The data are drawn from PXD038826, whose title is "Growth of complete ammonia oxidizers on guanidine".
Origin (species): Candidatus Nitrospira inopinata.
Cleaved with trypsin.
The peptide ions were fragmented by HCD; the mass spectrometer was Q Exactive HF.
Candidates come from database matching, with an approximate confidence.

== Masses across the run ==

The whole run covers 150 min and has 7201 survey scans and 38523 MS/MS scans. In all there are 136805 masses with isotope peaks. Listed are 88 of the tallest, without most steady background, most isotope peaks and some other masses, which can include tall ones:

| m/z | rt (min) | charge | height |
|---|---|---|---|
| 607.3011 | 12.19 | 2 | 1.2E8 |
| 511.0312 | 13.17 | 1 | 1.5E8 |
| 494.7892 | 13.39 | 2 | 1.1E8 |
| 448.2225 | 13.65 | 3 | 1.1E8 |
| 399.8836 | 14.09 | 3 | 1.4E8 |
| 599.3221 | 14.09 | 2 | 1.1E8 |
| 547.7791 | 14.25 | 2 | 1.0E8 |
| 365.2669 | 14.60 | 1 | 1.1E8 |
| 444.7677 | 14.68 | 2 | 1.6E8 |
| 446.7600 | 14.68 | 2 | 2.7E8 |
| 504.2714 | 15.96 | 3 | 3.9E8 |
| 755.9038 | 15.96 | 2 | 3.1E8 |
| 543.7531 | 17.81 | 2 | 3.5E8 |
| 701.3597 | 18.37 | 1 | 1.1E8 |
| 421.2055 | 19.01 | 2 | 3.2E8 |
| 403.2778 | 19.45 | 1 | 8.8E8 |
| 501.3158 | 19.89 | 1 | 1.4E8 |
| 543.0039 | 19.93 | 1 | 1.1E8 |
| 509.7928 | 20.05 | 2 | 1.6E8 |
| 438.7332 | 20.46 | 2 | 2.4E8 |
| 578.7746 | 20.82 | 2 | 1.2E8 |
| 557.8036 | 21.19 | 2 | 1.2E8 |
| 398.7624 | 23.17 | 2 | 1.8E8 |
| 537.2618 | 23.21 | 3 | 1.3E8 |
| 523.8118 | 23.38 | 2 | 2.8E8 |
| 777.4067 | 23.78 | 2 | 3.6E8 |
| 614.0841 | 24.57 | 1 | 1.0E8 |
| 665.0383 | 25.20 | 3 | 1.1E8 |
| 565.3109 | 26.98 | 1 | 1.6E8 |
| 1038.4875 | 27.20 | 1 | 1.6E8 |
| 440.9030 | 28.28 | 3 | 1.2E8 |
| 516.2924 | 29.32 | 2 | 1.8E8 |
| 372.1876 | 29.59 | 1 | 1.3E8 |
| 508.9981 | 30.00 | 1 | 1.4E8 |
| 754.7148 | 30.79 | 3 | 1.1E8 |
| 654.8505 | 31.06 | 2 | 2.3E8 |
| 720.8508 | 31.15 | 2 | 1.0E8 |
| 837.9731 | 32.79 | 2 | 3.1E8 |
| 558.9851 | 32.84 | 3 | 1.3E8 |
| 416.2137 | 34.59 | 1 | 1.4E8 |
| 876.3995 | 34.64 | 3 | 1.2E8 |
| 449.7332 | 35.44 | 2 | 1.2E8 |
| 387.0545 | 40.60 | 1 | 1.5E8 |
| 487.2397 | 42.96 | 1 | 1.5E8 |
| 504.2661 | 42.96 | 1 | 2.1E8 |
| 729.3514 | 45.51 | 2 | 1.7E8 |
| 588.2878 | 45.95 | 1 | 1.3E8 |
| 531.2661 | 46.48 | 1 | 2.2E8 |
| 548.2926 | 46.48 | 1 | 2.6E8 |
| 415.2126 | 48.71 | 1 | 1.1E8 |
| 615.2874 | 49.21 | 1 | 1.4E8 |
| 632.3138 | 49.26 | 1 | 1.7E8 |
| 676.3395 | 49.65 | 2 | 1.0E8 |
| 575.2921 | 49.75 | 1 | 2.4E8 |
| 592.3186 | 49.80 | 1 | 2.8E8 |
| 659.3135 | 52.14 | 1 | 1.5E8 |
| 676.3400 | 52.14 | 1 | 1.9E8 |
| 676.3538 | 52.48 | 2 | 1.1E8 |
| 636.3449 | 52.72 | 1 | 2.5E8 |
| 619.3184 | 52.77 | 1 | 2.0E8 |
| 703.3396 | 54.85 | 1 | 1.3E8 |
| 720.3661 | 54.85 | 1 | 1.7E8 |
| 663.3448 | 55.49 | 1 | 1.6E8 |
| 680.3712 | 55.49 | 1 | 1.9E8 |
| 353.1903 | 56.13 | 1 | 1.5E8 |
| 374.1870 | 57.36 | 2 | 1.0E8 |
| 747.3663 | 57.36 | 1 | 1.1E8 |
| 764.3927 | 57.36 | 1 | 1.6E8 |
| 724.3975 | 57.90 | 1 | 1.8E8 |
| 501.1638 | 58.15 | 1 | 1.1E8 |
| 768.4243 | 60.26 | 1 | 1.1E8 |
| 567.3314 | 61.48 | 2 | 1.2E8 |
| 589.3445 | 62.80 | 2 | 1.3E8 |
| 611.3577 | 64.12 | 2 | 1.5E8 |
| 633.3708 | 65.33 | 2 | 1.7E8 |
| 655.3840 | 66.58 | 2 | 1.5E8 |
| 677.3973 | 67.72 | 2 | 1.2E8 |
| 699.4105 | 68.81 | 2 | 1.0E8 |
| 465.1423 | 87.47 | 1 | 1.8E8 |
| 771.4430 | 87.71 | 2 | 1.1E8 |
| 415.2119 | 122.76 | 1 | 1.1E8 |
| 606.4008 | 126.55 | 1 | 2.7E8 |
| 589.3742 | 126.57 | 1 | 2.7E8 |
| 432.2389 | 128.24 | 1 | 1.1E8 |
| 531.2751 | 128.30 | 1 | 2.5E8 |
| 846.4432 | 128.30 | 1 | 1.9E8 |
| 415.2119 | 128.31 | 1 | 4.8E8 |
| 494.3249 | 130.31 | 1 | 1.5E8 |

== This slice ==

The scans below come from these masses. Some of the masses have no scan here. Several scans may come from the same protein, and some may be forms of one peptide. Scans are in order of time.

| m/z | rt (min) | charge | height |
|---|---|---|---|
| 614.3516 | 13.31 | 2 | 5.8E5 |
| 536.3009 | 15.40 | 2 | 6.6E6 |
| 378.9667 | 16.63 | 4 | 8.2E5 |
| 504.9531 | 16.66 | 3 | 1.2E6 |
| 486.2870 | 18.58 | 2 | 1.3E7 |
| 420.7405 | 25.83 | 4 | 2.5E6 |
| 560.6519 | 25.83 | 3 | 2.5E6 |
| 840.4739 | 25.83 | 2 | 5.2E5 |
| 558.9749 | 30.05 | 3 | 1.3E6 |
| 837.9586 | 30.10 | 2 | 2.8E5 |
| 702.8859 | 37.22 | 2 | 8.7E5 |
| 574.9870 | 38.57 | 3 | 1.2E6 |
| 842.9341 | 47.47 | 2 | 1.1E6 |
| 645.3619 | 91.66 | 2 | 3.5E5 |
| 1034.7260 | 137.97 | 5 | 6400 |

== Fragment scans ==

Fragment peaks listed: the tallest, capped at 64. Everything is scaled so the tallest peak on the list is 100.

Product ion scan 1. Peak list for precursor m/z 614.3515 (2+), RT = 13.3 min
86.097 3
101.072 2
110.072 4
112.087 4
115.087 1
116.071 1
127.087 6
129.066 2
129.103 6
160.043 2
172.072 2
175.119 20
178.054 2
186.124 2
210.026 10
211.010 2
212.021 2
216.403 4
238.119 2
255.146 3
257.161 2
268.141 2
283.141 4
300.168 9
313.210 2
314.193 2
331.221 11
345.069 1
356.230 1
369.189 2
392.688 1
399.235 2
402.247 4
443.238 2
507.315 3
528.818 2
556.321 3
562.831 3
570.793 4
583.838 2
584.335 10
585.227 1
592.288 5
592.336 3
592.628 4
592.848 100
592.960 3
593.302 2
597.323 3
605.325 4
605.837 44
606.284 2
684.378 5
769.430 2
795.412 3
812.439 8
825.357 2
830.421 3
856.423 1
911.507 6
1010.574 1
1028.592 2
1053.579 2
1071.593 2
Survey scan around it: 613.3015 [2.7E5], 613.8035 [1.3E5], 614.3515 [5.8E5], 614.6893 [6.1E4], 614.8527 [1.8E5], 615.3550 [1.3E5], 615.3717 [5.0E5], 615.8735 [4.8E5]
Best match: [+43.0058]-AGKVQQLERR
Match confidence: fair, 75%
Runners-up: AGK[+43.0058]VQQLERR (speculative, 15%); none of these (speculative, 10%)
The doubt is over which residue is modified.
From: Large ribosomal subunit protein uL18 (rplR, A0A0S4KYG6, Candidatus Nitrospira)
Interpreted peaks for the leading candidate:
86.097 → imm. L/I
101.072 → imm. Q
112.087 → imm. R-NH3
172.072 → b2
175.119 → y1
255.146 → b5-H2O²⁺
283.141 → b3-NH3
300.168 → b3
313.210 → y2-H2O
314.193 → y2-NH3
331.221 → y2
356.230 → internal KVQ
399.235 → b4
443.238 → y3-NH3
528.818 → y8²⁺
556.321 → y4-NH3
605.837 → prec-NH3²⁺
684.378 → y5-NH3
812.439 → y6-NH3
911.507 → y7-NH3
1053.579 → b9

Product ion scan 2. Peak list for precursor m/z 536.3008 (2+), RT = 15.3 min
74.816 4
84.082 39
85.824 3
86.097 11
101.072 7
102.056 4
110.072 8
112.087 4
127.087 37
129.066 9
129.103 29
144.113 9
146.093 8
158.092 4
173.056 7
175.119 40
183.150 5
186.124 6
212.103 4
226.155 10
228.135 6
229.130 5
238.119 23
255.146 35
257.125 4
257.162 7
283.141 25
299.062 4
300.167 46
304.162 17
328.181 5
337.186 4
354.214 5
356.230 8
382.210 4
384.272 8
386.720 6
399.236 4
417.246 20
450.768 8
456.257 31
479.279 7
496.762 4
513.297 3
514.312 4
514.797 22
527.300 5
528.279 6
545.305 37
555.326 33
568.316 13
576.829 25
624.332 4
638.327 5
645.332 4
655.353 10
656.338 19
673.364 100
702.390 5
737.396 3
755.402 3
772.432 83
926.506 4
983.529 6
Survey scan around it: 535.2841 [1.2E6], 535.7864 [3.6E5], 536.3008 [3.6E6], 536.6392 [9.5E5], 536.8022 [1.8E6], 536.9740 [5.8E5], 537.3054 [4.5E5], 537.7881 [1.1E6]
Best match: [+43.0058]-AGKVQQLER
Match confidence: fair, 80%
Runners-up: AGK[+43.0058]VQQLER (speculative, 10%)
The doubt is over which residue is modified.
From: Large ribosomal subunit protein uL18 (rplR, A0A0S4KYG6, Candidatus Nitrospira)
Interpreted peaks for the leading candidate:
84.082 → imm. K-NH3
86.097 → imm. L/I
101.072 → imm. Q
102.056 → imm. E
112.087 → imm. R-NH3
158.092 → y1-NH3
175.119 → y1
186.124 → internal GK
228.135 → internal VQ
229.130 → internal QQ-CO
255.146 → b5-H2O²⁺
257.125 → internal QQ
283.141 → b3-NH3
300.167 → b3
304.162 → y2
328.181 → b6²⁺
337.186 → y5²⁺
356.230 → internal KVQ
382.210 → b4-NH3
386.720 → y6²⁺
399.236 → b4
417.246 → y3
450.768 → y7²⁺
479.279 → y8²⁺
527.300 → b5
528.279 → y4-NH3
545.305 → y4
638.327 → b6-NH3
655.353 → b6
656.338 → y5-NH3
673.364 → y5
755.402 → y6-NH3
772.432 → y6

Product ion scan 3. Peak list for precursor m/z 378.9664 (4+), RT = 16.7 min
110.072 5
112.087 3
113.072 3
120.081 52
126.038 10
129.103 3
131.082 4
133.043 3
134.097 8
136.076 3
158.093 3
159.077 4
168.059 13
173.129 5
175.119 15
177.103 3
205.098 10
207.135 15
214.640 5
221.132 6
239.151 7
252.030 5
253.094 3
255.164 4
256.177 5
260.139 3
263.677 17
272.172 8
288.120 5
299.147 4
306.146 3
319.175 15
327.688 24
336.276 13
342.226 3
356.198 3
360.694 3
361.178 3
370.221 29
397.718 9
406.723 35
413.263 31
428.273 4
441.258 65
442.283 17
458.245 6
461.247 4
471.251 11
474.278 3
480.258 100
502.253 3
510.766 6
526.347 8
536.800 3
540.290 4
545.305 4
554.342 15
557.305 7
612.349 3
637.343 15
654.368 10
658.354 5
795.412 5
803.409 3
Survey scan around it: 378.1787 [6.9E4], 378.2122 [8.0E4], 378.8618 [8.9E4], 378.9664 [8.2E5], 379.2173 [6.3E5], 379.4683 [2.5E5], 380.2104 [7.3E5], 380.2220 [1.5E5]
Best match: VRNAIFGTPERPR
Match confidence: firm, 99%
Runners-up: none found
From: Large ribosomal subunit protein uL18 (rplR, A0A0S4KYG6, Candidatus Nitrospira)
Interpreted peaks:
112.087 → imm. R-NH3
120.081 → imm. F
131.082 → internal GT-CO
158.093 → y1-NH3
159.077 → internal GT
175.119 → y1
177.103 → b3-NH3²⁺
205.098 → internal FG
214.640 → y3²⁺
221.132 → b4²⁺
239.151 → b2-NH3
256.177 → b2
272.172 → y2
306.146 → internal FGT
319.175 → y5-NH3²⁺
327.688 → y5²⁺
342.226 → a3
370.221 → b3
397.718 → y7-H2O²⁺
406.723 → y7²⁺
413.263 → a4
428.273 → y3
441.258 → b4
471.251 → y8-H2O²⁺
480.258 → y8²⁺
526.347 → a5
536.800 → y9²⁺
540.290 → y4-NH3
554.342 → b5
637.343 → y5-NH3
654.368 → y5
795.412 → y7-NH3

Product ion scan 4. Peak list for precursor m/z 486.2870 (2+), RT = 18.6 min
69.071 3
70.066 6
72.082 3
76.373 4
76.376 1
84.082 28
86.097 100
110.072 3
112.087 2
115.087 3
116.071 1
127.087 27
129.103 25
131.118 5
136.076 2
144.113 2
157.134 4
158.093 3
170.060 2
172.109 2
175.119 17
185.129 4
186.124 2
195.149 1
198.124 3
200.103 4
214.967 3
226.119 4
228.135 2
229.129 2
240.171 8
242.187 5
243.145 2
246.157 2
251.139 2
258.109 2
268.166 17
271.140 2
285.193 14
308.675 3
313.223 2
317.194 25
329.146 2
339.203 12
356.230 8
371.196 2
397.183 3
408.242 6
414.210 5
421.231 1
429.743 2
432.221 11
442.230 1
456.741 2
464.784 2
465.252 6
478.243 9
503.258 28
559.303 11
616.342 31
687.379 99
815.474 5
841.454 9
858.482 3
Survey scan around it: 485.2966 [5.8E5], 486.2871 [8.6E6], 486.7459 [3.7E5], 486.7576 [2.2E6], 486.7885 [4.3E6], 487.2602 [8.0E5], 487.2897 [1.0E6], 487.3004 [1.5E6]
Best match: IK[+43.0058]ALADAAR
Match confidence: fair, 75%
Runners-up: [+43.0058]-IKALADAAR (speculative, 15%)
The doubt is over which residue is modified.
From: Large ribosomal subunit protein uL18 (rplR, A0A0S4KYG6, Candidatus Nitrospira)
Interpreted peaks for the leading candidate:
86.097 → imm. L/I
112.087 → imm. R-NH3
157.134 → internal AL-CO
158.093 → y1-NH3
175.119 → y1
185.129 → internal AL
229.129 → y2-NH3
243.145 → internal K[+43.0058]A
246.157 → y2
258.109 → internal ADA
268.166 → b2-NH3
285.193 → b2
308.675 → y6²⁺
317.194 → y3
329.146 → internal ADAA
339.203 → b3-NH3
356.230 → b3
371.196 → internal ALAD
414.210 → y4-H2O
421.231 → y8-NH3²⁺
429.743 → y8²⁺
432.221 → y4
503.258 → y5
616.342 → y6
687.379 → y7
841.454 → y8-NH3
858.482 → y8

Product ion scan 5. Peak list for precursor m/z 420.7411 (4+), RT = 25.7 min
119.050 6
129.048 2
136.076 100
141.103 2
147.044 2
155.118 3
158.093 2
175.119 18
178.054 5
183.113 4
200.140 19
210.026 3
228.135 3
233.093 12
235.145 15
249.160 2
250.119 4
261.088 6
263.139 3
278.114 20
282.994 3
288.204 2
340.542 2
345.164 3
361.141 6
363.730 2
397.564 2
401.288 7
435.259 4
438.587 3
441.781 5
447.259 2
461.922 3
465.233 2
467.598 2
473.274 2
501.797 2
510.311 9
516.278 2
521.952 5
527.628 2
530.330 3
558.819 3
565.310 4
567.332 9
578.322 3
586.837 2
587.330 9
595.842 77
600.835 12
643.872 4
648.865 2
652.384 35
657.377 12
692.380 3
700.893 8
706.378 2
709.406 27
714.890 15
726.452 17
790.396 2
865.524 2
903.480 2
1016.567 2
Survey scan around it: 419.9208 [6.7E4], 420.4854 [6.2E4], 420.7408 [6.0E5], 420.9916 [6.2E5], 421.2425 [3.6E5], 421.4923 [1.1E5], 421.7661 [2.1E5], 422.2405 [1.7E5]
Best match: VYNIGNHRPVELLR
Match confidence: firm, 99%
Runners-up: none found
From: Uncharacterized 37.6 kDa protein in cld 5'region (NITINOP_1650, A0A0S4KQA8, Candidatus Nitrospira)
Interpreted peaks:
136.076 → imm. Y
158.093 → y1-NH3
175.119 → y1
200.140 → internal NI-CO
228.135 → internal NI
235.145 → a2
250.119 → internal YN-CO
263.139 → b2
278.114 → internal YN
288.204 → y2
340.542 → y8³⁺
363.730 → y6²⁺
397.564 → y10³⁺
401.288 → y3
435.259 → y11³⁺
441.781 → y7²⁺
465.233 → internal GNHR
473.274 → y12³⁺
501.797 → y8-NH3²⁺
510.311 → y8²⁺
527.628 → y13³⁺
530.330 → y4
558.819 → y9-NH3²⁺
567.332 → y9²⁺
586.837 → y10-H2O²⁺
587.330 → y10-NH3²⁺
595.842 → y10²⁺
643.872 → y11-NH3²⁺
652.384 → y11²⁺
700.893 → y12-NH3²⁺
709.406 → y12²⁺
726.452 → y6
865.524 → y7-NH3

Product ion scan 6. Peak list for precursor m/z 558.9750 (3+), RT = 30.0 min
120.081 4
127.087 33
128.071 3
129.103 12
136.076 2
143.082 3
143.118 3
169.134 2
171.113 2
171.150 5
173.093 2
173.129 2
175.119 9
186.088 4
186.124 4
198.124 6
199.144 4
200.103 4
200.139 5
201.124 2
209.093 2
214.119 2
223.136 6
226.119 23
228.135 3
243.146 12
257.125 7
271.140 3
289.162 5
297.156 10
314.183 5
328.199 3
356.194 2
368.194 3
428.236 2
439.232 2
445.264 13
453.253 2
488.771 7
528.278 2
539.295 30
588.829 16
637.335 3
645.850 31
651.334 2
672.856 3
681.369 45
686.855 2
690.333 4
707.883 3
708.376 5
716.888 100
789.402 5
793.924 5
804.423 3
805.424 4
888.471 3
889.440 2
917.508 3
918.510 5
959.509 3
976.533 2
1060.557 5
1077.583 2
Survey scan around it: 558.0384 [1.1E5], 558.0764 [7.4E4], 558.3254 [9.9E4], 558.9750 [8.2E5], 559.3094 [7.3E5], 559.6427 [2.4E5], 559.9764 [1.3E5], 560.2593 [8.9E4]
Best match: AK[+43.0058]AANVTAVVFDRGGR
Match confidence: good, 85%
Runners-up: none of these (speculative, 15%)
From: Large ribosomal subunit protein uL18 (rplR, A0A0S4KYG6, Candidatus Nitrospira)
Interpreted peaks:
120.081 → imm. F
143.082 → internal AA
143.118 → internal AV-CO
171.113 → internal AV
171.150 → internal VV-CO
173.093 → internal TA
173.129 → internal VT-CO
175.119 → y1
186.088 → internal AN
186.124 → internal NV-CO
199.144 → internal VV
201.124 → internal VT
214.119 → internal NV
223.136 → y4²⁺
226.119 → b2-NH3
243.146 → b2
257.125 → internal AAN
289.162 → y3
297.156 → b3-NH3
314.183 → b3
356.194 → internal AANV
368.194 → b4-NH3
428.236 → y4-NH3
445.264 → y4
453.253 → y8²⁺
488.771 → y9²⁺
539.295 → y10²⁺
588.829 → y11²⁺
637.335 → y12-NH3²⁺
645.850 → y12²⁺
672.856 → y13-NH3²⁺
681.369 → y13²⁺
690.333 → y6-NH3
707.883 → y14-H2O²⁺
708.376 → y14-NH3²⁺
716.888 → y14²⁺
789.402 → y7-NH3
793.924 → y15-NH3²⁺
888.471 → y8-NH3
959.509 → y9-NH3
976.533 → y9
1060.557 → y10-NH3
1077.583 → y10

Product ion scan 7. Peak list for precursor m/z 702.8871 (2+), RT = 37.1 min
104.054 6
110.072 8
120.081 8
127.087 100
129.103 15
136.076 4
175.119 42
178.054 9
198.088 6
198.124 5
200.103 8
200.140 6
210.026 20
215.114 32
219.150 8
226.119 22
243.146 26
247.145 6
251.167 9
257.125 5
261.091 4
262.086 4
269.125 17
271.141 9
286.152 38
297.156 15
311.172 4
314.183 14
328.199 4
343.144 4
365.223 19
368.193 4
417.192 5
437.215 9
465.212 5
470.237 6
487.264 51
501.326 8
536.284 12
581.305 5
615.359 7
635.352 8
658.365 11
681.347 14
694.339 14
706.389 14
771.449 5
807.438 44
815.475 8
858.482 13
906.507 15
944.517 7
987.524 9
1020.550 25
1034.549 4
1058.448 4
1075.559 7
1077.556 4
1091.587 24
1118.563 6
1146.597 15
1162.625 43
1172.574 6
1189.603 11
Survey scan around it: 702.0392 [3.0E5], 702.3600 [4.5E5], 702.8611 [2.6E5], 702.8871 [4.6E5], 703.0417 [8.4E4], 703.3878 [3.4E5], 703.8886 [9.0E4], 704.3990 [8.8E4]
Compared with scan 6, this peptide measures about 270.14 Da lighter. Recurring here: that scan's b2, b3 and y1. Moved by the same mass: scan 6's y9 to 706.389 (y6 here), y10 to 807.438 (y7 here).
Best match: AK[+43.0058]AANVTAVVFDR
Match confidence: fair, 65%
Runners-up: [+43.0058]-AKAANVTAVVFDR (speculative, 25%)
The doubt is over which residue is modified.
From: Large ribosomal subunit protein uL18 (rplR, A0A0S4KYG6, Candidatus Nitrospira)
Interpreted peaks for the leading candidate:
120.081 → imm. F
175.119 → y1
226.119 → b2-NH3
243.146 → b2
257.125 → internal AAN
297.156 → b3-NH3
314.183 → b3
368.193 → b4-NH3
437.215 → y3
536.284 → y4
581.305 → b6-NH3
635.352 → y5
658.365 → y12-H2O²⁺
706.389 → y6
807.438 → y7
906.507 → y8
1020.550 → y9
1091.587 → y10
1162.625 → y11

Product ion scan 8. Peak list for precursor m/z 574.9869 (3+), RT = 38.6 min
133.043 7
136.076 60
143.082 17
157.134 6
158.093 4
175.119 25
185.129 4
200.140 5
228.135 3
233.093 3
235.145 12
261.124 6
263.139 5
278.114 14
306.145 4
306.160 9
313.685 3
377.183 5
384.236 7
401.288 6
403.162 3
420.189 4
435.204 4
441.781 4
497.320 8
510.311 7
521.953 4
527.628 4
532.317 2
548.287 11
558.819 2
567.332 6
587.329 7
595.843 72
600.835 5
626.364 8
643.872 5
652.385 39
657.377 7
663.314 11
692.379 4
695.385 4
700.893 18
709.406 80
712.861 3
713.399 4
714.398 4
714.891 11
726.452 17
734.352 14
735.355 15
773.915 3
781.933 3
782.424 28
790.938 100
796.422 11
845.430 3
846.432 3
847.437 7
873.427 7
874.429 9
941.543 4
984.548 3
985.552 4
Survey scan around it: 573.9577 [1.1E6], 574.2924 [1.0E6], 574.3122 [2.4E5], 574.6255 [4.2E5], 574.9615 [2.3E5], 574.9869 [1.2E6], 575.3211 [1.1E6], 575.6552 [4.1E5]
Compared with scan 5, the neutral mass is about 43.00 Da heavier. Recurring here: that scan's y6, y7²⁺, y8²⁺, y9²⁺, y10²⁺, y11²⁺, y12²⁺ and y13³⁺. Moved by the same mass: that scan's b2 to 306.145.
Best match: [+43.0058]-VYNIGNHRPVELLR
Match confidence: fair, 75%
Runners-up: none of these (speculative, 25%)
From: Uncharacterized 37.6 kDa protein in cld 5'region (NITINOP_1650, A0A0S4KQA8, Candidatus Nitrospira), if the peptide is right
Interpreted peaks:
136.076 → imm. Y
143.082 → b1
158.093 → y1-NH3
175.119 → y1
200.140 → internal NI-CO
228.135 → internal NI
278.114 → internal YN
306.145 → b2
401.288 → y3
403.162 → b3-NH3
420.189 → b3
441.781 → y7²⁺
510.311 → y8²⁺
527.628 → y13³⁺
558.819 → y9-NH3²⁺
567.332 → y9²⁺
587.329 → y10-NH3²⁺
595.843 → y10²⁺
643.872 → y11-NH3²⁺
652.385 → y11²⁺
700.893 → y12-NH3²⁺
709.406 → y12²⁺
726.452 → y6
781.933 → y13-H2O²⁺
782.424 → y13-NH3²⁺
790.938 → y13²⁺

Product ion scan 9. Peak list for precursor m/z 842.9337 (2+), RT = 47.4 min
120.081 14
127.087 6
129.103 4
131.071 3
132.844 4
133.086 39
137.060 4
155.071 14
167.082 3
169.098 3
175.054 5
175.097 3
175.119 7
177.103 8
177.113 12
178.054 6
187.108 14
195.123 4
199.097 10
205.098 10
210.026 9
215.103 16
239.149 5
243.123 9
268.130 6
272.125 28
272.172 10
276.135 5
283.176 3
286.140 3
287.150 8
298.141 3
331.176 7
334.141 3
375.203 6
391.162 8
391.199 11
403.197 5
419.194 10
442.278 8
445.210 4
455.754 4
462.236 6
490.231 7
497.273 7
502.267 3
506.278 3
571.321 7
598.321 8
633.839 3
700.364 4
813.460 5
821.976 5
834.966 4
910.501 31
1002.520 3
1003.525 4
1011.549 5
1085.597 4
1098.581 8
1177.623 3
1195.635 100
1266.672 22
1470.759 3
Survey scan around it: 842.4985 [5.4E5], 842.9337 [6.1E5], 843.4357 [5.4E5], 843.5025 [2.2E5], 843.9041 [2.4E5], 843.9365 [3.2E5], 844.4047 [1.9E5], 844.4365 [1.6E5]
Best match: DVGFAPSTPIEEGIPR
Match confidence: firm, 99%
Runners-up: none found
From: Uncharacterized 37.6 kDa protein in cld 5'region (NITINOP_1650, A0A0S4KQA8, Candidatus Nitrospira)
Interpreted peaks:
120.081 → imm. F
169.098 → internal AP
175.119 → y1
177.103 → internal GF-CO
187.108 → a2
205.098 → internal GF
215.103 → b2
268.130 → internal PST-H2O
272.125 → b3
272.172 → y2
276.135 → internal GFA
286.140 → internal PST
375.203 → internal VGFA
391.199 → a4
403.197 → internal FAPS
419.194 → b4
442.278 → y4
455.754 → y8²⁺
462.236 → a5
490.231 → b5
497.273 → y9-H2O²⁺
506.278 → y9²⁺
571.321 → y5
598.321 → y11²⁺
633.839 → y12²⁺
700.364 → y6
910.501 → y8
1011.549 → y9
1098.581 → y10
1177.623 → y11-H2O
1195.635 → y11
1266.672 → y12
1470.759 → y14

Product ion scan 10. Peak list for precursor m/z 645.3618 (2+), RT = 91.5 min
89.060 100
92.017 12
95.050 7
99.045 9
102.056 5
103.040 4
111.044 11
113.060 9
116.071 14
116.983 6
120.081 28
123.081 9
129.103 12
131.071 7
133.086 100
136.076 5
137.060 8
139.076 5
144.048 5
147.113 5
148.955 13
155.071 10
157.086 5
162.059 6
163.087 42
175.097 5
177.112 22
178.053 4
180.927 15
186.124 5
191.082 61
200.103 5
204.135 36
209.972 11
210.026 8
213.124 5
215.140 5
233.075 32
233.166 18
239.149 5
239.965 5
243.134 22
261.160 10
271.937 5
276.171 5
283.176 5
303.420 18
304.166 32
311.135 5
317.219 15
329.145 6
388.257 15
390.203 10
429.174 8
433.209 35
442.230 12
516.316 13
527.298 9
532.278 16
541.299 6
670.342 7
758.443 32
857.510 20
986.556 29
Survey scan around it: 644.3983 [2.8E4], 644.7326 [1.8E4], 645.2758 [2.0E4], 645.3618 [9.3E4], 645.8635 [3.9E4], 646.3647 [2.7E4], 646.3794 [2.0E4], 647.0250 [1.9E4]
Best match: [+43.0058]-FIEVLEQAIGK
Match confidence: good, 90%
Runners-up: none found
From: Uncharacterized 37.6 kDa protein in cld 5'region (NITINOP_1650, A0A0S4KQA8, Candidatus Nitrospira)
Interpreted peaks:
102.056 → imm. E
120.081 → imm. F
129.103 → y1-H2O
147.113 → y1
163.087 → a1
186.124 → y2-H2O
191.082 → b1
204.135 → y2
276.171 → a2
304.166 → b2
311.135 → internal EQA-H2O
317.219 → y3
329.145 → internal EQA
388.257 → y4
433.209 → b3
442.230 → internal LEQA
516.316 → y5
532.278 → b4
758.443 → y7
857.510 → y8
986.556 → y9

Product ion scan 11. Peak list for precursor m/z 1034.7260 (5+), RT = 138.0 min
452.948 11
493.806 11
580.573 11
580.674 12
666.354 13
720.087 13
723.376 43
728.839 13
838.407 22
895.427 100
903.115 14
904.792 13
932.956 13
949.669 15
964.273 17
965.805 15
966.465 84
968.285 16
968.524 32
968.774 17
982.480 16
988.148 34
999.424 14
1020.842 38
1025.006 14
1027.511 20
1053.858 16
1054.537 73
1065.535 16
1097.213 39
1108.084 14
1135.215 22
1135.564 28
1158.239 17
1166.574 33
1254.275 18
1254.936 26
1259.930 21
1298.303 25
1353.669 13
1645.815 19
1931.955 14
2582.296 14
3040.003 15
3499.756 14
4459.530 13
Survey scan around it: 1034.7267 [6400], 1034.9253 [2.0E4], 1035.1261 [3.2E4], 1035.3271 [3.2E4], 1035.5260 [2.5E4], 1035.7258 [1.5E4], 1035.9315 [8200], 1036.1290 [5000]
Best match: no peptide assigned

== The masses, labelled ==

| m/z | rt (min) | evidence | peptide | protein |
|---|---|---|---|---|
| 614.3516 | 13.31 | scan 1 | [+43.0058]-AGKVQQLERR (site uncertain) | rplR |
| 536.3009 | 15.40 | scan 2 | [+43.0058]-AGKVQQLER (site uncertain) | rplR |
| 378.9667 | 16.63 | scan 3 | VRNAIFGTPERPR | rplR |
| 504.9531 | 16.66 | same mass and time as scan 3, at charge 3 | VRNAIFGTPERPR | rplR |
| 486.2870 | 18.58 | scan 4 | IK[+43.0058]ALADAAR (site uncertain) | rplR |
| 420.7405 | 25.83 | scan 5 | VYNIGNHRPVELLR | Uncharacterized 37.6 kDa protein in cld 5'region (A0A0S4KQA8) |
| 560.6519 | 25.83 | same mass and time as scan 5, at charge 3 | VYNIGNHRPVELLR | Uncharacterized 37.6 kDa protein in cld 5'region (A0A0S4KQA8) |
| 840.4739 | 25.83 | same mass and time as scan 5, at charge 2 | VYNIGNHRPVELLR | Uncharacterized 37.6 kDa protein in cld 5'region (A0A0S4KQA8) |
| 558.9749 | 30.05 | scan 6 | AK[+43.0058]AANVTAVVFDRGGR | rplR |
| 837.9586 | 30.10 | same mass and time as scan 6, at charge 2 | AK[+43.0058]AANVTAVVFDRGGR | rplR |
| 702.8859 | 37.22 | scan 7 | AK[+43.0058]AANVTAVVFDR (site uncertain) | rplR |
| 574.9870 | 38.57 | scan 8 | [+43.0058]-VYNIGNHRPVELLR (uncertain) | Uncharacterized 37.6 kDa protein in cld 5'region (A0A0S4KQA8), if the peptide is right |
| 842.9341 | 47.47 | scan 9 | DVGFAPSTPIEEGIPR | Uncharacterized 37.6 kDa protein in cld 5'region (A0A0S4KQA8) |
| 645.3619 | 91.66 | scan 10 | [+43.0058]-FIEVLEQAIGK | Uncharacterized 37.6 kDa protein in cld 5'region (A0A0S4KQA8) |
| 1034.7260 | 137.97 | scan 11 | unknown | - |

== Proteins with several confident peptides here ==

- Scans 1, 2, 3, 4, 6 and 7: 6 peptides of Large ribosomal subunit protein uL18 (rplR, A0A0S4KYG6, Candidatus Nitrospira). These scans cover residues 4-13, 17-29, 86-101 and 107-115 of its 121 residues.
- Scans 5, 9 and 10: 3 peptides of Uncharacterized 37.6 kDa protein in cld 5'region (NITINOP_1650, A0A0S4KQA8, Candidatus Nitrospira). These scans cover residues 263-287 and 314-329 of its 340 residues. Scan 8 may belong here too.